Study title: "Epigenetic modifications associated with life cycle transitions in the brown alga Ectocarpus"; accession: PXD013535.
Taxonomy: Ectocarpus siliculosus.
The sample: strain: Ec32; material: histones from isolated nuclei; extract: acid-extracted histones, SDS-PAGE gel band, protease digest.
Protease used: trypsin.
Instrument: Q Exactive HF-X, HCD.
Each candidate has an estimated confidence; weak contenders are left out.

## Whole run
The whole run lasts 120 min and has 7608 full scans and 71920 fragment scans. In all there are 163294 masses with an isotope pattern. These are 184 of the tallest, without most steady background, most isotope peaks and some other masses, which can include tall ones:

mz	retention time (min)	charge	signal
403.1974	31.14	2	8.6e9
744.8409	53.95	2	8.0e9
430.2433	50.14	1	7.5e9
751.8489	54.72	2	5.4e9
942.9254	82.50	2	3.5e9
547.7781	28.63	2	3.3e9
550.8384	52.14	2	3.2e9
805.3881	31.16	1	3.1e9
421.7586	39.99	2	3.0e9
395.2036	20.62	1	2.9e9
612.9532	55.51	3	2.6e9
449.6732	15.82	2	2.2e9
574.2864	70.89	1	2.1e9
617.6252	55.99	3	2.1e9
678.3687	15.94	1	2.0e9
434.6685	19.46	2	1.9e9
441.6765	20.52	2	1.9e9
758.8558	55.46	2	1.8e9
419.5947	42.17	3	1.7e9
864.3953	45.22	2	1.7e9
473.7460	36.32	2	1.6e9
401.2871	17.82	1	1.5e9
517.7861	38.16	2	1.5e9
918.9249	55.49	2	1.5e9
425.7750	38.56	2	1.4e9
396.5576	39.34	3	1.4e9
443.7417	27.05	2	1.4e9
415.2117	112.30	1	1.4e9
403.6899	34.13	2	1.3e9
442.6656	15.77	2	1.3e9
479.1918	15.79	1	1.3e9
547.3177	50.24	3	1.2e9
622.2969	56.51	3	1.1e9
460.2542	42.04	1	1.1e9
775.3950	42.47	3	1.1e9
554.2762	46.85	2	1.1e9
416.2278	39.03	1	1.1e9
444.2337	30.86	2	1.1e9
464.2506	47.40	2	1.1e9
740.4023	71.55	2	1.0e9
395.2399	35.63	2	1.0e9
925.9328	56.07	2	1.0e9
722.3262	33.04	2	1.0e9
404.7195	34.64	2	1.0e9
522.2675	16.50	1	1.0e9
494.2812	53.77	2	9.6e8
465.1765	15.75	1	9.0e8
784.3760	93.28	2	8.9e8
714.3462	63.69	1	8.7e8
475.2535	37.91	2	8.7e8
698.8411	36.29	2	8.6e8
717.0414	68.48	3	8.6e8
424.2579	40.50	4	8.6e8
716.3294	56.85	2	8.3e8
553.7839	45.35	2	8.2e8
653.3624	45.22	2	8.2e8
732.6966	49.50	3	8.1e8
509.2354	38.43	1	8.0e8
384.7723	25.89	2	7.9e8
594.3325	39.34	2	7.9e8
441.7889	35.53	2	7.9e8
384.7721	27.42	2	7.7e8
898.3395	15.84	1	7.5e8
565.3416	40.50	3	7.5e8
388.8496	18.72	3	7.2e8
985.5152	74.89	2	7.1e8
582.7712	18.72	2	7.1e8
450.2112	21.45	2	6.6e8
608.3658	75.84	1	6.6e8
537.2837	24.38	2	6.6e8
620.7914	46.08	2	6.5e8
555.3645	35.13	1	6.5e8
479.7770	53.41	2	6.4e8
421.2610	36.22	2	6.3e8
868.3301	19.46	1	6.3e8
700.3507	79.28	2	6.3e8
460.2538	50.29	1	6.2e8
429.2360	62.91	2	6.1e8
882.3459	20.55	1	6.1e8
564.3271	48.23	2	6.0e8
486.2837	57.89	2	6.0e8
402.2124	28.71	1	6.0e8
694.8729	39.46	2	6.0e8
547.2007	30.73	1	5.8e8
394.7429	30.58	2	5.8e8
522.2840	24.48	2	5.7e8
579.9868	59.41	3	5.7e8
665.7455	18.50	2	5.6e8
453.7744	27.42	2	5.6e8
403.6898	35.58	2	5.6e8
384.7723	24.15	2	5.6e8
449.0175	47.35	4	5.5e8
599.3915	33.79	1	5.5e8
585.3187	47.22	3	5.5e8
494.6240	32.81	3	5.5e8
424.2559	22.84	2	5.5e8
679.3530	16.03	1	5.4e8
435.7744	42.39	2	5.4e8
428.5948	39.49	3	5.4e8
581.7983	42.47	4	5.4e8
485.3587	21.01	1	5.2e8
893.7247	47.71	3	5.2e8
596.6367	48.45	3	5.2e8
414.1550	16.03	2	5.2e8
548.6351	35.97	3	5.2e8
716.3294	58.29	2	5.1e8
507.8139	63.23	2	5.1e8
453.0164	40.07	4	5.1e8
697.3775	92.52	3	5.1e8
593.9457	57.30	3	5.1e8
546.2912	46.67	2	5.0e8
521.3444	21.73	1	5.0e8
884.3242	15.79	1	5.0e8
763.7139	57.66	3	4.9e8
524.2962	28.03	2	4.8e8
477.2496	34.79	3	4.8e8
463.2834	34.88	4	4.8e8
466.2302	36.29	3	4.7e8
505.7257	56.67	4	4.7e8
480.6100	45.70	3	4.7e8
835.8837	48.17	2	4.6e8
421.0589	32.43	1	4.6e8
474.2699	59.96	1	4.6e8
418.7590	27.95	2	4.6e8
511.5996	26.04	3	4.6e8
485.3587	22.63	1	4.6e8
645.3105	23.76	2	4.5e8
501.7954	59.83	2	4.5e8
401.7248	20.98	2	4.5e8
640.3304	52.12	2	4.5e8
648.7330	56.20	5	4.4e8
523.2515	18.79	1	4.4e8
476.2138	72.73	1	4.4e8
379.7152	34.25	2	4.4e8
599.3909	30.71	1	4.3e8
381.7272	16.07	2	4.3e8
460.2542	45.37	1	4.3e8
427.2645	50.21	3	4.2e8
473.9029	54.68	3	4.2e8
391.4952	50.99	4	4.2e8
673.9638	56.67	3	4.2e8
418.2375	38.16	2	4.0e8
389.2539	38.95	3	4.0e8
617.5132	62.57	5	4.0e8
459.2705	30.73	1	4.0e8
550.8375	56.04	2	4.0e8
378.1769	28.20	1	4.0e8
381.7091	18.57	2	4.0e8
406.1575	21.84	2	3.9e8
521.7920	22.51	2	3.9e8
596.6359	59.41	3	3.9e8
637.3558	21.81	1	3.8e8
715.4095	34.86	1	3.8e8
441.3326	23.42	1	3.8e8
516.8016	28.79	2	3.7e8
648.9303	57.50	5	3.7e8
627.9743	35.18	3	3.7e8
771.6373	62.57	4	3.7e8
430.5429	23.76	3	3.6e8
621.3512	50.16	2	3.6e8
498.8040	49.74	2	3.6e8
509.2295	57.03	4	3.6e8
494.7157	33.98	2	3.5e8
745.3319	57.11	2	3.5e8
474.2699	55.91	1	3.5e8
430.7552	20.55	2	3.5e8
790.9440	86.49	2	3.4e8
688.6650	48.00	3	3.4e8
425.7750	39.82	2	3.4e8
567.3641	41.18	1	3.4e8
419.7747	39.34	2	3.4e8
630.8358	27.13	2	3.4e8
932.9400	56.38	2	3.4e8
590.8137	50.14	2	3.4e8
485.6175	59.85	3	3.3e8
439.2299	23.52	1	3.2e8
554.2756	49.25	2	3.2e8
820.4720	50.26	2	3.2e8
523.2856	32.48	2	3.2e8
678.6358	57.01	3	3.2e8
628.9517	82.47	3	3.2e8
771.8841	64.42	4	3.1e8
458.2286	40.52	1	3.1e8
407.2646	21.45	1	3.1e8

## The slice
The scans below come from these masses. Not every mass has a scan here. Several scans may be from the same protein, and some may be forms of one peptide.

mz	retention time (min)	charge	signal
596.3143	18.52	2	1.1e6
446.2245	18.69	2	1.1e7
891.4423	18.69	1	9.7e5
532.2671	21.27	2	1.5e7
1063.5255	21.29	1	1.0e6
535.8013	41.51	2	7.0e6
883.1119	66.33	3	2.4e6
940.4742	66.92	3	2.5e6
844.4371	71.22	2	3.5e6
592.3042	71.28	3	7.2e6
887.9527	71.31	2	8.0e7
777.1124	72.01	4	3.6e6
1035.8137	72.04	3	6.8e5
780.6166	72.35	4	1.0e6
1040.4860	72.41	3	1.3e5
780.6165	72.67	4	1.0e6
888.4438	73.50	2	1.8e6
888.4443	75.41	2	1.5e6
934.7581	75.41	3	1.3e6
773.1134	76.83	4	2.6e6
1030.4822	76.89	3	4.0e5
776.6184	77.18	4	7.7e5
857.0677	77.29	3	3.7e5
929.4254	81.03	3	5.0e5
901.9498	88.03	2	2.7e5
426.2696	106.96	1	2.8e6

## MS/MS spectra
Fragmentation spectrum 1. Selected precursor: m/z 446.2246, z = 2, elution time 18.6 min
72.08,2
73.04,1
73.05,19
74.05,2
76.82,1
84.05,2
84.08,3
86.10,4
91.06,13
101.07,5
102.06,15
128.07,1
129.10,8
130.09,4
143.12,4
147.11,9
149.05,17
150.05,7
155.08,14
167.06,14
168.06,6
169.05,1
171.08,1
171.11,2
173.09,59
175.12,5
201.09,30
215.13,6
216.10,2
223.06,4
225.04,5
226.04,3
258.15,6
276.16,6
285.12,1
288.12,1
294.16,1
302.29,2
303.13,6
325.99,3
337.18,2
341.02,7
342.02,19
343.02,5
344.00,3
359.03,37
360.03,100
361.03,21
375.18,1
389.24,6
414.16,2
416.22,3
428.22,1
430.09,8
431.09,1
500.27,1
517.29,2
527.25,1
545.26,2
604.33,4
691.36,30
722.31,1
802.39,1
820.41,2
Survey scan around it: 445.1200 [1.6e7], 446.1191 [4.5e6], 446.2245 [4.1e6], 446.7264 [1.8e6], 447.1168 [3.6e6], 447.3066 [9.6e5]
Matched peaks: 84.05: Imm-E-H2O | 84.08: Imm-K-NH3 | 86.10: Imm-L/I | 101.07: Imm-Q | 102.06: Imm-E | 129.10: y1-H2O | 130.09: y1-NH3 | 147.11: y1 | 173.09: a2 | 201.09: b2 | 258.15: y2-H2O | 276.16: y2 | 285.12: internal SSQ-H2O | 288.12: b3 | 294.16: y5-NH3^2 | 303.13: internal SSQ | 337.18: y6-H2O^2 | 389.24: y3 | 416.22: internal SSQL | 500.27: y4-NH3 | 517.29: y4 | 604.33: y5 | 691.36: y6 | 820.41: y7
Candidates, best first: {"AESSQLEK": "99%"}
Protein: Actin (ACT1, D7FQK6)

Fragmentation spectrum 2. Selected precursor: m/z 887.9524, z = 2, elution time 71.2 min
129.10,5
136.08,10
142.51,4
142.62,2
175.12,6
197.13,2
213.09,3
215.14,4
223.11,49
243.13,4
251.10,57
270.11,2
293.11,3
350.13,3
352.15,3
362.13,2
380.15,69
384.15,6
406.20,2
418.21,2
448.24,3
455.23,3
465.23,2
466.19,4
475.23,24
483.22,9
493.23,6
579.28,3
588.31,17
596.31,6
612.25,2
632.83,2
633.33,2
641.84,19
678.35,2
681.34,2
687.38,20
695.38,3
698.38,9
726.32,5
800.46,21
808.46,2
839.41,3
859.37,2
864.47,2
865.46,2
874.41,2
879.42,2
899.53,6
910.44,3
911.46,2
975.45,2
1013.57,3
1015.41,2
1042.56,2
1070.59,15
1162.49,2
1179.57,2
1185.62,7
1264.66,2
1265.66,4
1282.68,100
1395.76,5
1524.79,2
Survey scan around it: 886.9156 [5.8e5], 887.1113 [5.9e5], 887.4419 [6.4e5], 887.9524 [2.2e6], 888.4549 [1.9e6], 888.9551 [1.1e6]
Matched peaks: 136.08: Imm-Y | 175.12: y1 | 213.09: internal PD | 215.14: internal EL-CO | 223.11: a2 | 243.13: internal EL | 251.10: b2 | 270.11: internal PDG | 293.11: internal YE | 352.15: a3 | 362.13: b3-H2O | 380.15: b3 | 384.15: internal PDGN | 406.20: internal YEL | 418.21: y3 | 465.23: a4 | 475.23: y4 | 483.22: internal PDGNV | 493.23: b4 | 588.31: y5 | 596.31: internal PDGNVI | 632.83: y12-H2O^2 | 633.33: y12-NH3^2 | 641.84: y12^2 | 687.38: y6 | 698.38: y13^2 | 800.46: y7 | 899.53: y8 | 975.45: b9 | 1013.57: y9 | 1070.59: y10 | 1185.62: y11 | 1264.66: y12-H2O | 1265.66: y12-NH3 | 1282.68: y12 | 1395.76: y13 | 1524.79: y14
Candidates, best first: {"SYELPDGNVIVIGNER": "99%"}
Protein: Actin (ACT1, D7FQK6)

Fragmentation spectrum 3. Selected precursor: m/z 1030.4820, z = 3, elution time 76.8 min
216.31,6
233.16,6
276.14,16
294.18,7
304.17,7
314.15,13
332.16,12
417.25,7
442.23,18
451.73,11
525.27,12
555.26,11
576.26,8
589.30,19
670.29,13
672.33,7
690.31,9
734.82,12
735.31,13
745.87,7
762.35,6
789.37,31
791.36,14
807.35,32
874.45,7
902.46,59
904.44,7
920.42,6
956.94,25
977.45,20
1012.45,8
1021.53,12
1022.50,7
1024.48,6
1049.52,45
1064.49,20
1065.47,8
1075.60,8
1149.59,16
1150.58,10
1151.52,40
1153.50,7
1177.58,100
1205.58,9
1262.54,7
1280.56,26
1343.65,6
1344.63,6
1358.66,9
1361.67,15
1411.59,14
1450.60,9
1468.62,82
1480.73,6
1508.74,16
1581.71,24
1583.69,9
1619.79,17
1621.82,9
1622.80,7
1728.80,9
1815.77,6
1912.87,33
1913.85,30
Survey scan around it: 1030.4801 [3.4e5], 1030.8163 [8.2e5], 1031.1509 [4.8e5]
Matched peaks: 276.14: internal FQ | 294.18: y2 | 314.15: internal PSF-H2O | 332.16: internal PSF | 451.73: b7^2 | 525.27: b8^2 | 555.26: y4 | 576.26: y10^2 | 589.30: b9^2 | 670.29: y5 | 672.33: b11-H2O^2 | 690.31: b5 | 734.82: y13^2 | 735.31: y13^2+i | 745.87: b12-H2O^2 | 789.37: b6 | 791.36: y14^2 | 807.35: y6 | 902.46: b7 | 956.94: y17^2 | 977.45: y8 | 1012.45: y18-NH3^2 | 1021.53: a8 | 1024.48: parent-H2O^3 | 1049.52: b8 | 1064.49: y9 | 1149.59: a9 | 1151.52: y10 | 1177.58: b9 | 1262.54: y11-H2O | 1280.56: y11 | 1343.65: b11-H2O | 1344.63: b11-NH3 | 1361.67: b11 | 1411.59: y12 | 1450.60: y13-H2O | 1468.62: y13 | 1508.74: b12 | 1581.71: y14 | 1621.82: b13 | 1912.87: y17
Candidates, best first: {"FRC[+57.0215]PEVLFQPSFIGMESSGIHDC[+57.0215]TFK": "99%"}
Protein: Actin (ACT1, D7FQK6)

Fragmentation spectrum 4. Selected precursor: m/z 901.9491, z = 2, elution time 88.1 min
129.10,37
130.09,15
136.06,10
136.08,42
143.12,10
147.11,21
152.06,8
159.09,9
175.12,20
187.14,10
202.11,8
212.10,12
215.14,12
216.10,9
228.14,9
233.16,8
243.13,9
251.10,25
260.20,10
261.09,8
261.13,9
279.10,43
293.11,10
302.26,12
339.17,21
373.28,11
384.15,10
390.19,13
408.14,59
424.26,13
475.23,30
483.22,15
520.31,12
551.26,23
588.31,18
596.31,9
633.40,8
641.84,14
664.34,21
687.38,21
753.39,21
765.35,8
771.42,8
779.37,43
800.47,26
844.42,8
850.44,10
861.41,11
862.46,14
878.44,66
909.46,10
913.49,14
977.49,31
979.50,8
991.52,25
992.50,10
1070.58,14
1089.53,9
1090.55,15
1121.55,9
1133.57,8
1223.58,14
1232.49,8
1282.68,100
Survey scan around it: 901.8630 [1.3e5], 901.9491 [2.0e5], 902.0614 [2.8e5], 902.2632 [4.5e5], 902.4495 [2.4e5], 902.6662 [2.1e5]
Relative to scan 2, the neutral mass is about 27.99 Da heavier. The peaks in common include that scan's y1, y4, y5, y6, y7, y10, y12 and y12^2. Shifted by that mass: scan 2's b2 to 279.10, b3 to 408.14.
Matched peaks: 136.08: Imm-Y | 175.12: y1 | 251.10: a2 | 261.09: b2-H2O | 279.10: b2 | 384.15: internal PDGN | 408.14: b3 | 475.23: y4 | 483.22: internal PDGNV | 588.31: y5 | 596.31: internal PDGNVI | 641.84: y12^2 | 687.38: y6 | 800.47: y7 | 1070.58: y10 | 1282.68: y12
Candidates, best first: {"[+27.9949]-SYELPDGNVIVIGNER": "90%"}
Protein: Actin (ACT1, D7FQK6)

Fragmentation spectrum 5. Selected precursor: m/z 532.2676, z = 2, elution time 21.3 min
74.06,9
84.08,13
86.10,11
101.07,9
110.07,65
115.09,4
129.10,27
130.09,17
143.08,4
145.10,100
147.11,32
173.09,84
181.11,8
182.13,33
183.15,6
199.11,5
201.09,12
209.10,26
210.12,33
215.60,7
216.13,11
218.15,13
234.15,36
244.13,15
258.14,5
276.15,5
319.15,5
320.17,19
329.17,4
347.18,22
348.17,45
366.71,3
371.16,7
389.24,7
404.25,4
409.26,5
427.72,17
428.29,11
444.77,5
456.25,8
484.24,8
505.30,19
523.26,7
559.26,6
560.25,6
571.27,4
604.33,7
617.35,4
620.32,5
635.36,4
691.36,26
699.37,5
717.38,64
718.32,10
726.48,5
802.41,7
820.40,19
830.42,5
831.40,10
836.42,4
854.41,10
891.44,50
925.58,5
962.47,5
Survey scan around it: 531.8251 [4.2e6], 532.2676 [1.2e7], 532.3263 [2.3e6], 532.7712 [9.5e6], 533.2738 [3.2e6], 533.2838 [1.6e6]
Relative to scan 1, this peptide measures about 172.09 Da heavier. Shared peaks include scan 1's y1, y2, y3, y5, y6 and y7.
Matched peaks: 74.06: a1 | 84.08: Imm-K-NH3 | 86.10: Imm-L/I | 101.07: Imm-Q | 129.10: y1-H2O | 130.09: y1-NH3 | 145.10: a2 | 147.11: y1 | 173.09: b2 | 216.13: a3 | 244.13: b3 | 258.14: y2-H2O | 276.15: y2 | 389.24: y3 | 523.26: parent-H2O^2 | 604.33: y5 | 691.36: y6 | 820.40: y7 | 891.44: y8 | 962.47: y9
Candidates, best first: {"TAAESSQLEK": "99%"}
Protein: Actin (ACT1, D7FQK6)

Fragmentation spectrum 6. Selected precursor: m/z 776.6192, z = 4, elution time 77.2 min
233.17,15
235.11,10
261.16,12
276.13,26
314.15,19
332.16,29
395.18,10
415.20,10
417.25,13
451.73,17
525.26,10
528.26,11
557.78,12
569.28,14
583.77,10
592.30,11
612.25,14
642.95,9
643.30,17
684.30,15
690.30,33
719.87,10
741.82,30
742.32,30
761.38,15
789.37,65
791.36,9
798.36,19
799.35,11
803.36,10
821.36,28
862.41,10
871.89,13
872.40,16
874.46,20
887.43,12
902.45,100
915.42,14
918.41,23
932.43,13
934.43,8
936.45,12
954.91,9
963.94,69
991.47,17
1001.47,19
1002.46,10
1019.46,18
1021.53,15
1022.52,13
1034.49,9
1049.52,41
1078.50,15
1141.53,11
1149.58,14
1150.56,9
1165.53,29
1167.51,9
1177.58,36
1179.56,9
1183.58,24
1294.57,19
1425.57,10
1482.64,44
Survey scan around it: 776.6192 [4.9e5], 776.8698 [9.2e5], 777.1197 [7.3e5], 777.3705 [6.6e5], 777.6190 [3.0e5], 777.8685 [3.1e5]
Relative to scan 3, this peptide measures about 14.02 Da heavier. Recurring here: that scan's b5, b6, b7, b7^2, b8, b8^2 and b9. Shifted by that mass: that scan's y4 to 569.28, y5 to 684.30, y6 to 821.36, y8 to 991.47, y9 to 1078.50.
Matched peaks: 233.17: internal LF-CO | 235.11: internal SF | 261.16: internal LF | 276.13: y4-H2O^2 | 314.15: internal PSF-H2O | 332.16: internal PSF | 395.18: b6^2 | 451.73: b7^2 | 525.26: b8^2 | 569.28: y4 | 684.30: y5 | 690.30: b5 | 741.82: y13^2 | 742.32: y13^2+i | 761.38: a6 | 789.37: b6 | 798.36: y14^2 | 821.36: y6 | 871.89: y15^2 | 872.40: y15^2+i | 874.46: a7 | 902.45: b7 | 915.42: y16^2 | 963.94: y17^2 | 991.47: y8 | 1019.46: y18-NH3^2 | 1021.53: a8 | 1049.52: b8 | 1078.50: y9 | 1149.58: a9 | 1165.53: y10 | 1177.58: b9 | 1294.57: y11 | 1482.64: y13
Candidates, best first: {"FRC[+57.0215]PEVLFQPSFIGMESSGIHDC[+71.0371]TFK": "70%"}
Protein: Actin (ACT1, D7FQK6), if the peptide is right

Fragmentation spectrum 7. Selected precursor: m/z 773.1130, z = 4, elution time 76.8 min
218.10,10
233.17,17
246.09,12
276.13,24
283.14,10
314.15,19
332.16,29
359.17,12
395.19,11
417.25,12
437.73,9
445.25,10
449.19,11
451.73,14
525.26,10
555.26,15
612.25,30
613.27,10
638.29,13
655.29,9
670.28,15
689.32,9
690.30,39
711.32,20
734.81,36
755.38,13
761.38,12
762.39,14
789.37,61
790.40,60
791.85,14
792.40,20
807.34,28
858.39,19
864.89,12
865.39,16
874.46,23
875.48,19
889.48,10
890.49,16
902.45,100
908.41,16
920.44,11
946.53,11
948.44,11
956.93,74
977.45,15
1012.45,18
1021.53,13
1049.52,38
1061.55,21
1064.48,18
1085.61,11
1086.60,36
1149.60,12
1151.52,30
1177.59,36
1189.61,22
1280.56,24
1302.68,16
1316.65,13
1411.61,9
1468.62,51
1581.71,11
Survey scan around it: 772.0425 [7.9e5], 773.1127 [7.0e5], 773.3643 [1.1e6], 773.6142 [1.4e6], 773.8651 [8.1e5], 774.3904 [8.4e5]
The same neutral mass as scan 3, at another charge and at about the same time. Shared peaks include scan 3's y9, y10, y11, y12, y13, y13^2, y14 and y17^2.
Matched peaks: 276.13: internal FQ | 314.15: internal PSF-H2O | 332.16: internal PSF | 395.19: b6^2 | 451.73: b7^2 | 525.26: b8^2 | 555.26: y4 | 638.29: y17^3 | 670.28: y5 | 690.30: b5 | 734.81: y13^2 | 761.38: a6 | 789.37: b6 | 807.34: y6 | 864.89: y15^2 | 865.39: y15^2+i | 874.46: a7 | 902.45: b7 | 908.41: y16^2 | 956.93: y17^2 | 977.45: y8 | 1012.45: y18-NH3^2 | 1021.53: a8 | 1049.52: b8 | 1064.48: y9 | 1151.52: y10 | 1177.59: b9 | 1280.56: y11 | 1411.61: y12 | 1468.62: y13 | 1581.71: y14
Candidates, best first: {"FRC[+57.0215]PEVLFQPSFIGMESSGIHDC[+57.0215]TFK": "99%"}
Protein: Actin (ACT1, D7FQK6)

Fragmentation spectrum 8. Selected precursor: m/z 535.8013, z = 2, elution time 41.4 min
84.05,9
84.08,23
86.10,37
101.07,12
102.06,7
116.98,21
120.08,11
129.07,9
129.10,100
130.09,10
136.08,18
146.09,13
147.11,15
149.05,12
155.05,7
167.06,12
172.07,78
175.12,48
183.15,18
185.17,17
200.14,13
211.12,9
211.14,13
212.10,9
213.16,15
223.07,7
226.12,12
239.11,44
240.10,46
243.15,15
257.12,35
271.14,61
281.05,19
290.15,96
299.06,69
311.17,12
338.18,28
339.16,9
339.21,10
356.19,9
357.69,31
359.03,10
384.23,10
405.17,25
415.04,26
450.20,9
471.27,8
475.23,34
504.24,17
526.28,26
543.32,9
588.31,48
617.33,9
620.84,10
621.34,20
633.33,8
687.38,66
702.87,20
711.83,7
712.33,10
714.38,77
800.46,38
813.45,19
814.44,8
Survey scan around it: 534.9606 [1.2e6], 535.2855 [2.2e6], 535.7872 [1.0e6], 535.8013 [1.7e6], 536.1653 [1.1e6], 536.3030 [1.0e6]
Compared with scan 2, this peptide measures about 704.30 Da lighter. Recurring here: that scan's y1, y4, y5, y6 and y7. Shifted by that mass: scan 2's b9 to 271.14 (b3 here).
Matched peaks: 84.05: Imm-E-H2O | 86.10: Imm-L/I | 102.06: Imm-E | 155.05: b2-NH3 | 172.07: b2 | 175.12: y1 | 243.15: a3 | 271.14: b3 | 384.23: b4 | 475.23: y4 | 588.31: y5 | 687.38: y6 | 800.46: y7
Candidates, best first: {"GNVIVIGNER": "99%"}
Protein: Actin (ACT1, D7FQK6)

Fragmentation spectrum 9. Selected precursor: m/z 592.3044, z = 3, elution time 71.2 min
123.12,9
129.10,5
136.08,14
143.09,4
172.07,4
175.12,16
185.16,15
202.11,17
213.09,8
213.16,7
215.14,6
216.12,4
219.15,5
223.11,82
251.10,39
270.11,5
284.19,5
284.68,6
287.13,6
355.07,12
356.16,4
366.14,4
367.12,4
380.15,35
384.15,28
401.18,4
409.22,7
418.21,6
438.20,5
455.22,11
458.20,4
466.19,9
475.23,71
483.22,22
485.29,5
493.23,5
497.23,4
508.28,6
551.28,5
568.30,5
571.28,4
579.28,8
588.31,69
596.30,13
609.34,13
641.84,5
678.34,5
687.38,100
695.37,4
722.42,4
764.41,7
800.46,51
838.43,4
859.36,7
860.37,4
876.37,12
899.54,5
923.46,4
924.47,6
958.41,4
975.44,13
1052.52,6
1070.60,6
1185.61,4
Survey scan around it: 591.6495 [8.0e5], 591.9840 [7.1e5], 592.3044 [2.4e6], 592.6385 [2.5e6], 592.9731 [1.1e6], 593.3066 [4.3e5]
The same neutral mass as scan 2, in a different charge state and at about the same time. Shared peaks include that scan's y3, y4, y5, y6, y7, y8, y10 and y12^2.
Matched peaks: 136.08: Imm-Y | 172.07: internal GN | 175.12: y1 | 185.16: internal VI-CO | 213.09: internal PD | 213.16: internal VI | 223.11: a2 | 251.10: b2 | 270.11: internal PDG | 287.13: y2-NH3 | 380.15: b3 | 384.15: internal PDGN | 401.18: y3-NH3 | 418.21: y3 | 458.20: y4-NH3 | 475.23: y4 | 483.22: internal PDGNV | 493.23: b4 | 571.28: y5-NH3 | 588.31: y5 | 596.30: internal PDGNVI | 641.84: y12^2 | 687.38: y6 | 800.46: y7 | 876.37: b8 | 899.54: y8 | 958.41: b9-NH3 | 975.44: b9 | 1070.60: y10
Candidates, best first: {"SYELPDGNVIVIGNER": "99%"}
Protein: Actin (ACT1, D7FQK6)
Probably co-isolated: VFYRDIEQLTVYAR [z=3] - 409.22: y3 | 508.28: y4 | 609.34: y5 | 722.42: y6 | 923.46: b7

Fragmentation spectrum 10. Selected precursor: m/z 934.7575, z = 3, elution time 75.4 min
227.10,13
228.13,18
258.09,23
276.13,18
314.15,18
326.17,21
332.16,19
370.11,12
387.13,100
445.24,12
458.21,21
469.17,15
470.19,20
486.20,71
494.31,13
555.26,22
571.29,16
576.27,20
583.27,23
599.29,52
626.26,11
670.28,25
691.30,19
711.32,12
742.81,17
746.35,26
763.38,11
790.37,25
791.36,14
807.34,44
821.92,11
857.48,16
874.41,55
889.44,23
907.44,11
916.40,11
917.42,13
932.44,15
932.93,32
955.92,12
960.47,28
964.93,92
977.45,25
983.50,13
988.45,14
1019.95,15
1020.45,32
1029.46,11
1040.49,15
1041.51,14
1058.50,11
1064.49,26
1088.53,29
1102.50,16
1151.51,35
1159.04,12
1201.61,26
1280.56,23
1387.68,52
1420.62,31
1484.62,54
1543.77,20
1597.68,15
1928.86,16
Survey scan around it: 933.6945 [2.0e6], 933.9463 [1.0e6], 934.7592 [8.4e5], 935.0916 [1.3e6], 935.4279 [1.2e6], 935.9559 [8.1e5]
Relative to scan 7, the neutral mass is about 287.17 Da lighter. Recurring here: that scan's y4, y5, y6, y8, y9, y10 and y11.
Matched peaks: 227.10: internal PE | 258.09: b2 | 276.13: internal FQ | 314.15: internal PSF-H2O | 326.17: internal PEV | 332.16: internal PSF | 387.13: b3 | 445.24: internal PSFI | 458.21: a4 | 486.20: b4 | 555.26: y4 | 571.29: a5 | 576.27: y10^2 | 599.29: b5 | 670.28: y5 | 742.81: y13^2 | 746.35: b6 | 807.34: y6 | 874.41: b7 | 916.40: y16^2 | 932.93: y17-CH4SO^2 | 955.92: y17-H2O^2 | 964.93: y17^2 | 977.45: y8 | 1019.95: y18-H2O^2 | 1020.45: y18-NH3^2 | 1040.49: b9-H2O | 1058.50: b9 | 1064.49: y9 | 1102.50: y19^2 | 1151.51: y10 | 1159.04: y20^2 | 1280.56: y11 | 1420.62: y13-CH4SO | 1484.62: y13 | 1597.68: y14 | 1928.86: y17
Candidates, best first: {"C[+57.0215]PEVLFQPSFIGM[+15.9949]ESSGIHDC[+57.0215]TFK": "99%"}
Protein: Actin (ACT1, D7FQK6)
Probably co-isolated: LNVGVGELQAVVDSEQGR [z=2] - 228.13: b2 | 691.30: y6 | 790.37: y7 | 889.44: y8 | 960.47: y9 | 1088.53: y10 | 1201.61: y11 | 1387.68: y13 | 1543.77: y15

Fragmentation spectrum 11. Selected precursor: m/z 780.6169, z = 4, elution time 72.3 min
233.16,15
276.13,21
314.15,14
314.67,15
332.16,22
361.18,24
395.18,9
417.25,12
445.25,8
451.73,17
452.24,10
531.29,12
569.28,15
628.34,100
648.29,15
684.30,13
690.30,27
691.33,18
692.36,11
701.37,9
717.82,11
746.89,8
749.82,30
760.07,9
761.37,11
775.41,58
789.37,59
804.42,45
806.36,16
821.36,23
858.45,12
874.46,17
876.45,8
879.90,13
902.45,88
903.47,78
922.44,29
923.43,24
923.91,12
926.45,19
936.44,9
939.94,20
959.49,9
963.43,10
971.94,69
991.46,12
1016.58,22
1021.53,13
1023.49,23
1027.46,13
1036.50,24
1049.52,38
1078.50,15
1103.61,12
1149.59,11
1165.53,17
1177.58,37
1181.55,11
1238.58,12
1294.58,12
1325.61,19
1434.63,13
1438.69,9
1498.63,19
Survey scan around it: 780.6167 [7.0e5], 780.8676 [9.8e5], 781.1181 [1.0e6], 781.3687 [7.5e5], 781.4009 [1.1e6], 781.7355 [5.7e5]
Against scan 3, this peptide measures about 30.01 Da heavier. Recurring here: that scan's b5, b6, b7, b7^2, b8 and b9. Moved by the same mass, divided by the ion's charge: that scan's y13 to 1498.63, y13^2 to 749.82, y14^2 to 806.36, y17^2 to 971.94.
Matched peaks: 276.13: y4-H2O^2 | 314.15: internal PSF-H2O | 332.16: internal PSF | 395.18: b6^2 | 445.25: internal PSFI | 451.73: b7^2 | 569.28: y4 | 648.29: y17^3 | 684.30: y5 | 690.30: b5 | 717.82: y13-CH4SO^2 | 749.82: y13^2 | 761.37: a6 | 789.37: b6 | 806.36: y14^2 | 821.36: y6 | 874.46: a7 | 879.90: y15^2 | 902.45: b7 | 939.94: y17-CH4SO^2 | 963.43: y17-NH3^2 | 971.94: y17^2 | 991.46: y8 | 1021.53: a8 | 1027.46: y18-NH3^2 | 1049.52: b8 | 1078.50: y9 | 1149.59: a9 | 1165.53: y10 | 1177.58: b9 | 1294.58: y11 | 1434.63: y13-CH4SO | 1498.63: y13
Candidates, best first: {"FRC[+57.0215]PEVLFQPSFIGM[+15.9949]ESSGIHDC[+71.0371]TFK": "70%"}
Protein: Actin (ACT1, D7FQK6), if the peptide is right

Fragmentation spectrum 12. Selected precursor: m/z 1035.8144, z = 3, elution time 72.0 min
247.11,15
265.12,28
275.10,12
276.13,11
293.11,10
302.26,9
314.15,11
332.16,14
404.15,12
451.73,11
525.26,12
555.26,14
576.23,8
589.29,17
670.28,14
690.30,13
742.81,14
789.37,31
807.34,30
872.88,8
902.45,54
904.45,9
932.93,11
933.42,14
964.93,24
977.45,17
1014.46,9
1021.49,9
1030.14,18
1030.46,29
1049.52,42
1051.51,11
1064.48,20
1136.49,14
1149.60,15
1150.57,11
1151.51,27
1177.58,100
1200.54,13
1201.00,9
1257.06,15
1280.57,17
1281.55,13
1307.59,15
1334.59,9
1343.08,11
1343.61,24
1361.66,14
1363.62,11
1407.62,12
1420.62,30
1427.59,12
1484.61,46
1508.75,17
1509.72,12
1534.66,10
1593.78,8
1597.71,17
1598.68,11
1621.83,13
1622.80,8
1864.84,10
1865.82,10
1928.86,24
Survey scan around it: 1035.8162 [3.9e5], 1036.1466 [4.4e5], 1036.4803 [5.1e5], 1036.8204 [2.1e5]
Against scan 3, this peptide measures about 16.00 Da heavier. The peaks in common include scan 3's b13, y4, y5, y6, y8, y9, y10 and y11. Moved by the same mass, divided by the ion's charge: scan 3's y12 to 1427.59, y13 to 1484.61, y13^2 to 742.81, y14 to 1597.71, y17 to 1928.86.
Matched peaks: 276.13: internal FQ | 314.15: internal PSF-H2O | 332.16: internal PSF | 451.73: b7^2 | 525.26: b8^2 | 555.26: y4 | 589.29: b9^2 | 670.28: y5 | 690.30: b5 | 742.81: y13^2 | 789.37: b6 | 807.34: y6 | 872.88: y15^2 | 902.45: b7 | 904.45: b15-H2O^2 | 932.93: y17-CH4SO^2 | 933.42: y17-CH4SO^2+i | 964.93: y17^2 | 977.45: y8 | 1021.49: b17^2 | 1030.14: parent-NH3^3 | 1049.52: b8 | 1064.48: y9 | 1151.51: y10 | 1177.58: b9 | 1280.57: y11 | 1361.66: b11 | 1420.62: y13-CH4SO | 1427.59: y12 | 1484.61: y13 | 1508.75: b12 | 1597.71: y14 | 1621.83: b13 | 1864.84: y17-CH4SO | 1928.86: y17
Candidates, best first: {"FRC[+57.0215]PEVLFQPSFIGM[+15.9949]ESSGIHDC[+57.0215]TFK": "99%"}
Protein: Actin (ACT1, D7FQK6)

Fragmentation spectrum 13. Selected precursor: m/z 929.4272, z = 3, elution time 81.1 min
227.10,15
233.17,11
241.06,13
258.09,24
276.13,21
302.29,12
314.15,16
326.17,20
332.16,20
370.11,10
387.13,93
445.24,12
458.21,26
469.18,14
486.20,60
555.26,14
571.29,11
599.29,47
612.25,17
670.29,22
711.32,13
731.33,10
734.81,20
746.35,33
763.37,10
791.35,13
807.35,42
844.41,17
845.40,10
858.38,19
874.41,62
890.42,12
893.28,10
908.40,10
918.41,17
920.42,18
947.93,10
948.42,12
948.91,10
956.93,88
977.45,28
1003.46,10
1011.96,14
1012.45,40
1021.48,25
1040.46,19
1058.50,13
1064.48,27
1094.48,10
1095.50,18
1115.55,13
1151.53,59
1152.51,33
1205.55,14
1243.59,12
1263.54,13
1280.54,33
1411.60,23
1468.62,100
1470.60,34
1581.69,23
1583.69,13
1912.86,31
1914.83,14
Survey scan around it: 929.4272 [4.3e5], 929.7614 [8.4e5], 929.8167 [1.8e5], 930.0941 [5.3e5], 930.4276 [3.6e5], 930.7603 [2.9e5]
Against scan 10, the neutral mass is about 15.99 Da lighter. The peaks in common include scan 10's b9, y4, y5, y6, y8, y9, y10 and y11. Moved by the same mass, divided by the ion's charge: scan 10's y13 to 1468.62, y13^2 to 734.81, y14 to 1581.69, y16^2 to 908.40, y17 to 1912.86.
Matched peaks: 227.10: internal PE | 258.09: b2 | 276.13: internal FQ | 314.15: internal PSF-H2O | 326.17: internal PEV | 332.16: internal PSF | 387.13: b3 | 445.24: internal PSFI | 458.21: a4 | 486.20: b4 | 555.26: y4 | 571.29: a5 | 599.29: b5 | 670.29: y5 | 734.81: y13^2 | 746.35: b6 | 791.35: y14^2 | 807.35: y6 | 874.41: b7 | 908.40: y16^2 | 920.42: y7 | 947.93: y17-H2O^2 | 948.42: y17-NH3^2 | 956.93: y17^2 | 977.45: y8 | 1011.96: y18-H2O^2 | 1012.45: y18-NH3^2 | 1058.50: b9 | 1064.48: y9 | 1094.48: y19^2 | 1151.53: y10 | 1205.55: b10 | 1263.54: y11-NH3 | 1280.54: y11 | 1411.60: y12 | 1468.62: y13 | 1581.69: y14 | 1912.86: y17
Candidates, best first: {"C[+57.0215]PEVLFQPSFIGMESSGIHDC[+57.0215]TFK": "99%"}
Protein: Actin (ACT1, D7FQK6)

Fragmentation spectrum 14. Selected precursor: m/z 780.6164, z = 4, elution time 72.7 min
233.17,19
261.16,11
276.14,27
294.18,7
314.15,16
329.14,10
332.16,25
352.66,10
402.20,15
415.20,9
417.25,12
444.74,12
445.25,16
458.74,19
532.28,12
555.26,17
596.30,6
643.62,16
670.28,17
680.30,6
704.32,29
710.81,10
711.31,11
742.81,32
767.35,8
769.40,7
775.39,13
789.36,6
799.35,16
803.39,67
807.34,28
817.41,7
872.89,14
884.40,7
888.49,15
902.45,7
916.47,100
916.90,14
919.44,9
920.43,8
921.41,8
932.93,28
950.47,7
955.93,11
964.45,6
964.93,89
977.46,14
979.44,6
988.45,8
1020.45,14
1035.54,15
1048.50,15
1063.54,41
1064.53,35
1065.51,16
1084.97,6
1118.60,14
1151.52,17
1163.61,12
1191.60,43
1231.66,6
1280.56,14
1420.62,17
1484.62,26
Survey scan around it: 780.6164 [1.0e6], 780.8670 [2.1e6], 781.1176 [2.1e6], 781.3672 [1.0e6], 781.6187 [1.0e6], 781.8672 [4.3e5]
Compared with scan 12, this peptide measures about 14.02 Da heavier. Shared peaks include that scan's y6, y8, y10, y11, y13, y13^2, y15^2 and y17^2. Moved by the same mass, divided by the ion's charge: that scan's b5 to 704.32, b6 to 803.39, b7 to 916.47, b7^2 to 458.74, b8 to 1063.54.
Matched peaks: 233.17: internal LF-CO | 261.16: internal LF | 276.14: internal FQ | 294.18: y2 | 314.15: internal PSF-H2O | 332.16: internal PSF | 352.66: b5^2 | 402.20: b6^2 | 445.25: internal PSFI | 458.74: b7^2 | 532.28: b8^2 | 555.26: y4 | 596.30: b9^2 | 643.62: y17^3 | 670.28: y5 | 704.32: b5 | 710.81: y13-CH4SO^2 | 711.31: y13-CH4SO^2+i | 742.81: y13^2 | 775.39: a6 | 799.35: y14^2 | 803.39: b6 | 807.34: y6 | 872.89: y15^2 | 916.47: b7 | 920.43: y7 | 932.93: y17-CH4SO^2 | 955.93: y17-H2O^2 | 964.93: y17^2 | 977.46: y8 | 1020.45: y18-NH3^2 | 1035.54: a8 | 1063.54: b8 | 1151.52: y10 | 1163.61: a9 | 1191.60: b9 | 1280.56: y11 | 1420.62: y13-CH4SO | 1484.62: y13
Candidates, best first: {"FR[+14.0157]C[+57.0215]PEVLFQPSFIGM[+15.9949]ESSGIHDC[+57.0215]TFK": "99%"}
Protein: Actin (ACT1, D7FQK6)

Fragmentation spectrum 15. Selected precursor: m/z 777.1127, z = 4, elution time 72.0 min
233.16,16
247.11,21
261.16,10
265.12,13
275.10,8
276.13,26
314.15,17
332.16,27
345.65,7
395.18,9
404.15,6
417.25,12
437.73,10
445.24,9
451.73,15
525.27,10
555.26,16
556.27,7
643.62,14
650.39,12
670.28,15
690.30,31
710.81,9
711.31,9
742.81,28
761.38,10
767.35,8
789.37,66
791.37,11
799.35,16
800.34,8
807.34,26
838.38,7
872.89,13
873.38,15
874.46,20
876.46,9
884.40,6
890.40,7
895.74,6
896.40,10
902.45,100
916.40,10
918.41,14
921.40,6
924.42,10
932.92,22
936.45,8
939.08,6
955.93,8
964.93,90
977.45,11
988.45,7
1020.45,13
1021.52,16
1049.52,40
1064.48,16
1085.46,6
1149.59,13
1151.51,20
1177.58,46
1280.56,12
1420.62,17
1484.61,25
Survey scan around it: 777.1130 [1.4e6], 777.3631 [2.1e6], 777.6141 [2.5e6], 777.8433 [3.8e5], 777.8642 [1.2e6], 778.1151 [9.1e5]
Same neutral mass as scan 12, at another charge and at about the same time. The peaks in common include that scan's y8, y9, y10, y11, y13, y13^2, y15^2 and y17^2.
Matched peaks: 233.16: internal LF-CO | 261.16: internal LF | 276.13: internal FQ | 314.15: internal PSF-H2O | 332.16: internal PSF | 345.65: b5^2 | 445.24: internal PSFI | 451.73: b7^2 | 525.27: b8^2 | 555.26: y4 | 643.62: y17^3 | 670.28: y5 | 690.30: b5 | 710.81: y13-CH4SO^2 | 711.31: y13-CH4SO^2+i | 742.81: y13^2 | 761.38: a6 | 767.35: y14-CH4SO^2 | 789.37: b6 | 799.35: y14^2 | 807.34: y6 | 872.89: y15^2 | 874.46: a7 | 884.40: y16-CH4SO^2 | 902.45: b7 | 916.40: y16^2 | 932.92: y17-CH4SO^2 | 955.93: y17-H2O^2 | 964.93: y17^2 | 977.45: y8 | 1020.45: y18-NH3^2 | 1049.52: b8 | 1064.48: y9 | 1149.59: a9 | 1151.51: y10 | 1177.58: b9 | 1280.56: y11 | 1420.62: y13-CH4SO | 1484.61: y13
Candidates, best first: {"FRC[+57.0215]PEVLFQPSFIGM[+15.9949]ESSGIHDC[+57.0215]TFK": "99%"}
Protein: Actin (ACT1, D7FQK6)

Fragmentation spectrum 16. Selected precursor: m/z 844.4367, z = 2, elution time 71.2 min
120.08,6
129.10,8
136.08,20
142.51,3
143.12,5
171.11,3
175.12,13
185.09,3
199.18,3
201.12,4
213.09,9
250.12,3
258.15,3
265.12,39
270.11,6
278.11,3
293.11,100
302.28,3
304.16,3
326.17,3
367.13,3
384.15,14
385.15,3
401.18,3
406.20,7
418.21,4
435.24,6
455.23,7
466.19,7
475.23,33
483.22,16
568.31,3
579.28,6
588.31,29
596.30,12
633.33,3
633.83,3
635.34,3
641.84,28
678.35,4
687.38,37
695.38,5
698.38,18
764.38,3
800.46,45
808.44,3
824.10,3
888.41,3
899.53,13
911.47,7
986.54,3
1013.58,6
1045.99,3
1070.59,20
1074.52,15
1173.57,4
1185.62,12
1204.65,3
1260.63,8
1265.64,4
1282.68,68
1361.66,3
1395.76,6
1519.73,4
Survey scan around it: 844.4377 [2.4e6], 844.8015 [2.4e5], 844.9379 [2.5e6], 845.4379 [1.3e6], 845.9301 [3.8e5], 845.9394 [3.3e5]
Relative to scan 2, this peptide measures about 87.03 Da lighter. Recurring here: scan 2's y8, y9, y10, y11, y12, y12^2, y13 and y13^2. Moved by the same mass: that scan's b3 to 293.11 (b2 here), b4 to 406.20 (b3 here), b9 to 888.41 (b8 here).
Matched peaks: 136.08: Imm-Y | 143.12: internal IG-CO | 171.11: internal IG | 175.12: y1 | 185.09: internal PD-CO | 213.09: internal PD | 265.12: a2 | 270.11: internal PDG | 293.11: b2 | 304.16: y2 | 326.17: internal LPD | 384.15: internal PDGN | 401.18: y3-NH3 | 406.20: b3 | 418.21: y3 | 475.23: y4 | 483.22: internal PDGNV | 588.31: y5 | 596.30: internal PDGNVI | 633.33: y12-NH3^2 | 633.83: y12-NH3^2+i | 641.84: y12^2 | 687.38: y6 | 698.38: y13^2 | 800.46: y7 | 888.41: b8 | 899.53: y8 | 1013.58: y9 | 1070.59: y10 | 1185.62: y11 | 1265.64: y12-NH3 | 1282.68: y12 | 1395.76: y13
Candidates, best first: {"YELPDGNVIVIGNER": "99%"}
Protein: Actin (ACT1, D7FQK6)

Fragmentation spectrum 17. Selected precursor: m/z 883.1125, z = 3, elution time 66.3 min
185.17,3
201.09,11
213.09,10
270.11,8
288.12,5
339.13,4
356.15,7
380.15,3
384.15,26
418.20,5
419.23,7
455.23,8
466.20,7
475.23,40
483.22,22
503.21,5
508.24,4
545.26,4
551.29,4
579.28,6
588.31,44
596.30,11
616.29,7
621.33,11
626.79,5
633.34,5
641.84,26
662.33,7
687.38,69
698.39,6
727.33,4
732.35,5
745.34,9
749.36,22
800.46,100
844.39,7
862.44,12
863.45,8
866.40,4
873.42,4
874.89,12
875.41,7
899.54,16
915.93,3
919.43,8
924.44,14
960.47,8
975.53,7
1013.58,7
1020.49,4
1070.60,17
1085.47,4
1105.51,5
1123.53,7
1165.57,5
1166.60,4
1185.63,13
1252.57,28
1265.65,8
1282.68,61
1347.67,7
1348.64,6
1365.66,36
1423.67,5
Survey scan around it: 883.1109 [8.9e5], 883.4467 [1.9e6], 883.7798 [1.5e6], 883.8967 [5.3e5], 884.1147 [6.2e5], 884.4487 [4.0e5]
Relative to scan 9, this peptide measures about 872.42 Da heavier. Shared peaks include scan 9's y3, y4, y5, y6, y7, y8, y10 and y12^2. Moved by the same mass: that scan's b2 to 1123.53 (b10 here), b3 to 1252.57 (b11 here), b4 to 1365.66 (b12 here).
Matched peaks: 201.09: b2 | 213.09: internal PD | 270.11: b3-H2O | 288.12: b3 | 380.15: internal SYE | 384.15: internal PDGN | 418.20: y3 | 475.23: y4 | 483.22: internal PDGNV | 503.21: b5 | 508.24: internal EKSY | 588.31: y5 | 596.30: internal PDGNVI | 616.29: b6 | 626.79: b11^2 | 641.84: y12^2 | 687.38: y6 | 698.39: y13^2 | 727.33: b7-H2O | 745.34: b7 | 800.46: y7 | 866.40: b16-NH3^2 | 899.54: y8 | 915.93: b17-NH3^2 | 924.44: b17^2 | 960.47: b9 | 1013.58: y9 | 1070.60: y10 | 1105.51: b10-H2O | 1123.53: b10 | 1185.63: y11 | 1252.57: b11 | 1265.65: y12-NH3 | 1282.68: y12 | 1348.64: b12-NH3 | 1365.66: b12
Candidates, best first: {"AESSQLEKSYELPDGNVIVIGNER": "99%"}
Protein: Actin (ACT1, D7FQK6)

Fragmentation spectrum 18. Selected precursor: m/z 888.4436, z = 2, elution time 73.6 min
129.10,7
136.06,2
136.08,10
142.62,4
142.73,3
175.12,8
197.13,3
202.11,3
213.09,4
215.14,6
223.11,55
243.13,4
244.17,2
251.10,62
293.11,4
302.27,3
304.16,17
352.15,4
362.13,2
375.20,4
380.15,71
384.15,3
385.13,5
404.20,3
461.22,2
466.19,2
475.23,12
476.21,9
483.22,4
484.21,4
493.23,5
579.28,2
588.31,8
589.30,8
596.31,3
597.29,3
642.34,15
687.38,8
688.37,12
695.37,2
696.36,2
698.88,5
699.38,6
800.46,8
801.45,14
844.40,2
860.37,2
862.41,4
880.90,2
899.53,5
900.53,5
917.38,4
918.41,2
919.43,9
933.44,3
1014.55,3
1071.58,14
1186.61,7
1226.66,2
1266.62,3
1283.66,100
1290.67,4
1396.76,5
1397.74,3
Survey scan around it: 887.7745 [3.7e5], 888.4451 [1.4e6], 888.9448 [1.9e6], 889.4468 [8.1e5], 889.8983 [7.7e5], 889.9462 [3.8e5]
Relative to scan 9, this peptide measures about 0.98 Da heavier. The peaks in common include that scan's b2, b3, b4 and y1. Moved by the same mass: scan 9's y4 to 476.21, y5 to 589.30, y6 to 688.37, y7 to 801.45, y8 to 900.53.
Matched peaks: 136.08: Imm-Y | 175.12: y1 | 213.09: internal PD | 215.14: internal EL-CO | 223.11: a2 | 243.13: internal EL | 251.10: b2 | 293.11: internal YE | 304.16: y2 | 352.15: a3 | 362.13: b3-H2O | 380.15: b3 | 384.15: internal PDGN | 476.21: y4 | 483.22: internal PDGNV | 493.23: b4 | 589.30: y5 | 596.31: internal PDGNVI | 642.34: y12^2 | 688.37: y6 | 698.88: y13^2 | 699.38: y13^2+i | 801.45: y7 | 900.53: y8 | 1071.58: y10 | 1186.61: y11 | 1283.66: y12 | 1396.76: y13
Candidates, best first: {"SYELPDGNVIVIGN[+0.9840]ER": "65%", "SYELPDGN[+0.9840]VIVIGNER": "30%"}
The fragments leave the site open.
Protein: Actin (ACT1, D7FQK6)

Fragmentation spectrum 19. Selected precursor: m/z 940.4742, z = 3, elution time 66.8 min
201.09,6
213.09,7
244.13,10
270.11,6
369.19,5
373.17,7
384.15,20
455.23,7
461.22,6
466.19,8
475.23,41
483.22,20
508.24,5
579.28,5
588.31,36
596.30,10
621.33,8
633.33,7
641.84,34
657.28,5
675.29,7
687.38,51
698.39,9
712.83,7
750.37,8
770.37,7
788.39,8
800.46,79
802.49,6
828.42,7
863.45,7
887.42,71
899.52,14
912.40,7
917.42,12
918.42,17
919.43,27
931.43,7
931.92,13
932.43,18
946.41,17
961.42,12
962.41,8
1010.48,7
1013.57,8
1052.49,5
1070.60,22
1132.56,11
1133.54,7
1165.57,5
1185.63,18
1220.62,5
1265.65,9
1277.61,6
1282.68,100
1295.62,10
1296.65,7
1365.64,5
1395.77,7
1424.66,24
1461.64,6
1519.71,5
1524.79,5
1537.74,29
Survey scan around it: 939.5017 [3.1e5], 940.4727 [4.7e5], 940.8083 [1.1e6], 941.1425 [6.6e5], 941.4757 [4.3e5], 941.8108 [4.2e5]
Against scan 17, the neutral mass is about 172.09 Da heavier. Recurring here: that scan's y7, y8, y9, y10, y11, y12, y12^2 and y13^2. Shifted by that mass: that scan's b2 to 373.17 (b4 here), b5 to 675.29 (b7 here), b6 to 788.39 (b8 here), b7 to 917.42 (b9 here), b9 to 1132.56 (b11 here).
Matched peaks: 201.09: internal AE | 213.09: internal PD | 244.13: b3 | 270.11: internal PDG | 373.17: b4 | 384.15: internal PDGN | 475.23: y4 | 483.22: internal PDGNV | 508.24: internal EKSY | 588.31: y5 | 596.30: internal PDGNVI | 633.33: y12-NH3^2 | 641.84: y12^2 | 657.28: b7-H2O | 675.29: b7 | 687.38: y6 | 698.39: y13^2 | 712.83: b13^2 | 770.37: b8-H2O | 788.39: b8 | 800.46: y7 | 899.52: y8 | 917.42: b9 | 1010.48: b19^2 | 1013.57: y9 | 1070.60: y10 | 1132.56: b11 | 1185.63: y11 | 1265.65: y12-NH3 | 1277.61: b12-H2O | 1282.68: y12 | 1295.62: b12 | 1395.77: y13 | 1424.66: b13 | 1519.71: b14-H2O | 1537.74: b14
Candidates, best first: {"TAAESSQLEKSYELPDGNVIVIGNER": "99%"}
Protein: Actin (ACT1, D7FQK6)

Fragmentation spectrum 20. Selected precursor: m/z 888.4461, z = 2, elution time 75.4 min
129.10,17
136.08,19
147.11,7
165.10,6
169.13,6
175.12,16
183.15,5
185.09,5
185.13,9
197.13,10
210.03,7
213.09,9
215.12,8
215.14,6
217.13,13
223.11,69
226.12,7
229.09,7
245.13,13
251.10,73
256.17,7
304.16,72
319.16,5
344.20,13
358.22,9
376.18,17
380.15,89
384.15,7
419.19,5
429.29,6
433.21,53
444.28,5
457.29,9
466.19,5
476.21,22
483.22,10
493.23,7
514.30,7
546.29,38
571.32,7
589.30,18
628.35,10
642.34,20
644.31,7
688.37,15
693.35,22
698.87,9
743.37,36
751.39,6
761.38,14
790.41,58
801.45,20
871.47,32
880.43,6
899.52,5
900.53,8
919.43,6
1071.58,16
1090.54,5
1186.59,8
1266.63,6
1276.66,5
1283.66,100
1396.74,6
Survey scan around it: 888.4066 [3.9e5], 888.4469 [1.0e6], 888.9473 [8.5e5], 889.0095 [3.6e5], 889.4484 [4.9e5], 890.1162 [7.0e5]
Against scan 9, the neutral mass is about 0.99 Da heavier. The peaks in common include that scan's b2, b3, b4 and y1. Moved by the same mass: that scan's y3 to 419.19, y4 to 476.21, y5 to 589.30, y6 to 688.37, y7 to 801.45.
Matched peaks: 136.08: Imm-Y | 175.12: y1 | 185.09: internal PD-CO | 213.09: internal PD | 223.11: a2 | 251.10: b2 | 304.16: y2 | 380.15: b3 | 384.15: internal PDGN | 419.19: y3 | 476.21: y4 | 483.22: internal PDGNV | 493.23: b4 | 589.30: y5 | 642.34: y12^2 | 688.37: y6 | 698.87: y13^2 | 801.45: y7 | 900.53: y8 | 1071.58: y10 | 1186.59: y11 | 1266.63: y12-NH3 | 1283.66: y12 | 1396.74: y13
Candidates, best first: {"SYELPDGNVIVIGN[+0.9840]ER": "99%"}
Protein: Actin (ACT1, D7FQK6)

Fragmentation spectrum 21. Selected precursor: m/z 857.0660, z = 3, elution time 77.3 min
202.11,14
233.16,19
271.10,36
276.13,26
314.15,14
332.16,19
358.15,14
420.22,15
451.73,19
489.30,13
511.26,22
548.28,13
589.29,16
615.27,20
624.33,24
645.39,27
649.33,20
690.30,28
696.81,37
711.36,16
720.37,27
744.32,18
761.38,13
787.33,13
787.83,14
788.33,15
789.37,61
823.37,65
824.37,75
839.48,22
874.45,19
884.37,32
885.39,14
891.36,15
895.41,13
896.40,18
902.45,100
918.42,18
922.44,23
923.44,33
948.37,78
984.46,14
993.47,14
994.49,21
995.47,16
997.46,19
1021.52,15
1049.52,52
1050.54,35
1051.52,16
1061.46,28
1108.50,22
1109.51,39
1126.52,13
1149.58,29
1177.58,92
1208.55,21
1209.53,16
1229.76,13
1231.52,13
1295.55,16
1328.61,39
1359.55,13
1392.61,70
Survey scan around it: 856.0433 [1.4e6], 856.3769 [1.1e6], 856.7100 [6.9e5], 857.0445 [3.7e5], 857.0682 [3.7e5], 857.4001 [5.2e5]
Against scan 12, the neutral mass is about 536.25 Da lighter. The peaks in common include scan 12's b5, b6, b7, b7^2, b8, b9 and b9^2. Shifted by that mass: that scan's y10 to 615.27 (y6 here), y11 to 744.32 (y7 here), y13 to 948.37 (y9 here), y14 to 1061.46 (y10 here), y17 to 1392.61 (y13 here).
Matched peaks: 271.10: y2 | 314.15: internal PSF-H2O | 332.16: internal PSF | 451.73: b7^2 | 589.29: b9^2 | 615.27: y6 | 690.30: b5 | 696.81: y13^2 | 744.32: y7 | 761.38: a6 | 789.37: b6 | 874.45: a7 | 884.37: y9-CH4SO | 902.45: b7 | 948.37: y9 | 997.46: y10-CH4SO | 1049.52: b8 | 1061.46: y10 | 1149.58: a9 | 1177.58: b9 | 1295.55: y12 | 1328.61: y13-CH4SO | 1392.61: y13
Candidates, best first: {"FRC[+57.0215]PEVLFQPSFIGM[+15.9949]ESSGIHD": "99%"}
Protein: Actin (ACT1, D7FQK6)

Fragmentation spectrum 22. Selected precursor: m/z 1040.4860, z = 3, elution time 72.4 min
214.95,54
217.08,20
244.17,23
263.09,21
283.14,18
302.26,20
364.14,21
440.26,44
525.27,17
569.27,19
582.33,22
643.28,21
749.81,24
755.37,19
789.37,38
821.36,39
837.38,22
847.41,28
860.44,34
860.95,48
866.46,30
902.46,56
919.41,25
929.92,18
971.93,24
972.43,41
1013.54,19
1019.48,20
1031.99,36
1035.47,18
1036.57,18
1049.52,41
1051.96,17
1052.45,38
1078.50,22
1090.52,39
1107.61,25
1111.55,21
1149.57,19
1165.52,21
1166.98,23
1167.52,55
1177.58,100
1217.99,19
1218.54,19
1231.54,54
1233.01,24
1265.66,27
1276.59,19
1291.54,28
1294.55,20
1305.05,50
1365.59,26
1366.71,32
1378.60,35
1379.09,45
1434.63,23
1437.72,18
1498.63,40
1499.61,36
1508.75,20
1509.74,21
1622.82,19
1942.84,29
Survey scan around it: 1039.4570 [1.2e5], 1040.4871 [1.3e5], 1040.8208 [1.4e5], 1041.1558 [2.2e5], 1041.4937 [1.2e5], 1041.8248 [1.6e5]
Matched peaks: 525.27: b8^2 | 569.27: y4 | 749.81: y13^2 | 789.37: b6 | 821.36: y6 | 902.46: b7 | 971.93: y17^2 | 972.43: y17^2+i | 1049.52: b8 | 1078.50: y9 | 1165.52: y10 | 1177.58: b9 | 1434.63: y13-CH4SO | 1498.63: y13 | 1508.75: b12 | 1509.74: b12+i | 1942.84: y17
Candidates, best first: {"FRC[+57.0215]PEVLFQPSFIGM[+15.9949]ESSGIHDC[+71.0371]TFK": "40%"}
Protein: Actin (ACT1, D7FQK6), if the peptide is right

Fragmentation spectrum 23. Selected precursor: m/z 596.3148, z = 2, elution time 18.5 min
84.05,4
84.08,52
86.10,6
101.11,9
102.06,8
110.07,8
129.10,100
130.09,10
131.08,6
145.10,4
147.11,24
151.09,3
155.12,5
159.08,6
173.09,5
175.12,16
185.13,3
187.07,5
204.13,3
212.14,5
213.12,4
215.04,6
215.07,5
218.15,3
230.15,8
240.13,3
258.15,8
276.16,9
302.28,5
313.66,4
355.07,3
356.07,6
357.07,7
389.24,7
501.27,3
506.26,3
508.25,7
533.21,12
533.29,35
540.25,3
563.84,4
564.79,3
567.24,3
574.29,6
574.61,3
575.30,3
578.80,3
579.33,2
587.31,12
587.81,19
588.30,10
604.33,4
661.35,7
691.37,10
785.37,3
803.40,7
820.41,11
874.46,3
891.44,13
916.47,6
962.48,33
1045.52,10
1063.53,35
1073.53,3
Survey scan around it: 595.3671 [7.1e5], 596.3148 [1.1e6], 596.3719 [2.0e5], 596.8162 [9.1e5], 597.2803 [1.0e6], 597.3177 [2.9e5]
Compared with scan 5, this peptide measures about 128.09 Da heavier. Shared peaks include scan 5's y1, y2, y3, y5, y6, y7, y8 and y9.
Matched peaks: 84.05: Imm-E-H2O | 84.08: Imm-K-NH3 | 86.10: Imm-L/I | 101.11: a1 | 102.06: Imm-E | 129.10: y1-H2O | 130.09: y1-NH3 | 145.10: internal TA-CO | 147.11: y1 | 173.09: internal TA | 212.14: b2-H2O | 213.12: b2-NH3 | 230.15: b2 | 258.15: y2-H2O | 276.16: y2 | 389.24: y3 | 501.27: b5 | 587.31: parent-H2O^2 | 587.81: parent-NH3^2 | 588.30: b6 | 604.33: y5 | 691.37: y6 | 785.37: b8-H2O | 803.40: b8 | 820.41: y7 | 891.44: y8 | 916.47: b9 | 962.48: y9 | 1045.52: b10 | 1063.53: y10
Candidates, best first: {"KTAAESSQLEK": "99%"}
Protein: Actin (ACT1, D7FQK6)

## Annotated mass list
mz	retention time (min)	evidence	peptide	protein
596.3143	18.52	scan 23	KTAAESSQLEK	ACT1
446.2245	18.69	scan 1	AESSQLEK	ACT1
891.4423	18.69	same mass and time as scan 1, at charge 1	AESSQLEK	ACT1
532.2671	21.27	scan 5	TAAESSQLEK	ACT1
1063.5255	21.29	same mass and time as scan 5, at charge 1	TAAESSQLEK	ACT1
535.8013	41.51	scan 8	GNVIVIGNER	ACT1
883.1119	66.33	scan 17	AESSQLEKSYELPDGNVIVIGNER	ACT1
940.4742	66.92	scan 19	TAAESSQLEKSYELPDGNVIVIGNER	ACT1
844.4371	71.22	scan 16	YELPDGNVIVIGNER	ACT1
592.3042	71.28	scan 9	SYELPDGNVIVIGNER	ACT1
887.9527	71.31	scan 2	SYELPDGNVIVIGNER	ACT1
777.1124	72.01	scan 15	FRC[+57.0215]PEVLFQPSFIGM[+15.9949]ESSGIHDC[+57.0215]TFK	ACT1
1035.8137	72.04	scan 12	FRC[+57.0215]PEVLFQPSFIGM[+15.9949]ESSGIHDC[+57.0215]TFK	ACT1
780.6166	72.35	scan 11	FRC[+57.0215]PEVLFQPSFIGM[+15.9949]ESSGIHDC[+71.0371]TFK (uncertain)	ACT1, if the peptide is right
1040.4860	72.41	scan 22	FRC[+57.0215]PEVLFQPSFIGM[+15.9949]ESSGIHDC[+71.0371]TFK (only a guess)	ACT1, if the peptide is right
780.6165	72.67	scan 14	FR[+14.0157]C[+57.0215]PEVLFQPSFIGM[+15.9949]ESSGIHDC[+57.0215]TFK	ACT1
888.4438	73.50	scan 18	SYELPDGNVIVIGN[+0.9840]ER (site uncertain)	ACT1
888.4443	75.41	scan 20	SYELPDGNVIVIGN[+0.9840]ER	ACT1
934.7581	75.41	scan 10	C[+57.0215]PEVLFQPSFIGM[+15.9949]ESSGIHDC[+57.0215]TFK	ACT1
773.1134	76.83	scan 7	FRC[+57.0215]PEVLFQPSFIGMESSGIHDC[+57.0215]TFK	ACT1
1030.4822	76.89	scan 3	FRC[+57.0215]PEVLFQPSFIGMESSGIHDC[+57.0215]TFK	ACT1
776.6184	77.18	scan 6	FRC[+57.0215]PEVLFQPSFIGMESSGIHDC[+71.0371]TFK (uncertain)	ACT1, if the peptide is right
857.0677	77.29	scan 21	FRC[+57.0215]PEVLFQPSFIGM[+15.9949]ESSGIHD	ACT1
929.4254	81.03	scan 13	C[+57.0215]PEVLFQPSFIGMESSGIHDC[+57.0215]TFK	ACT1
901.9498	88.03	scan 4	[+27.9949]-SYELPDGNVIVIGNER	ACT1
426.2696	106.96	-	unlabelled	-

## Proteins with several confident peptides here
- Scans 1, 2, 3, 4, 5, 7, 8, 9, 10, 12, 13, 14, 15, 16, 17, 18, 19, 20, 21 and 23: 11 peptides of Actin (ACT1, D7FQK6). These scans cover residues 229-281 of its 376 residues. Scans 6, 11 and 22 may belong here too.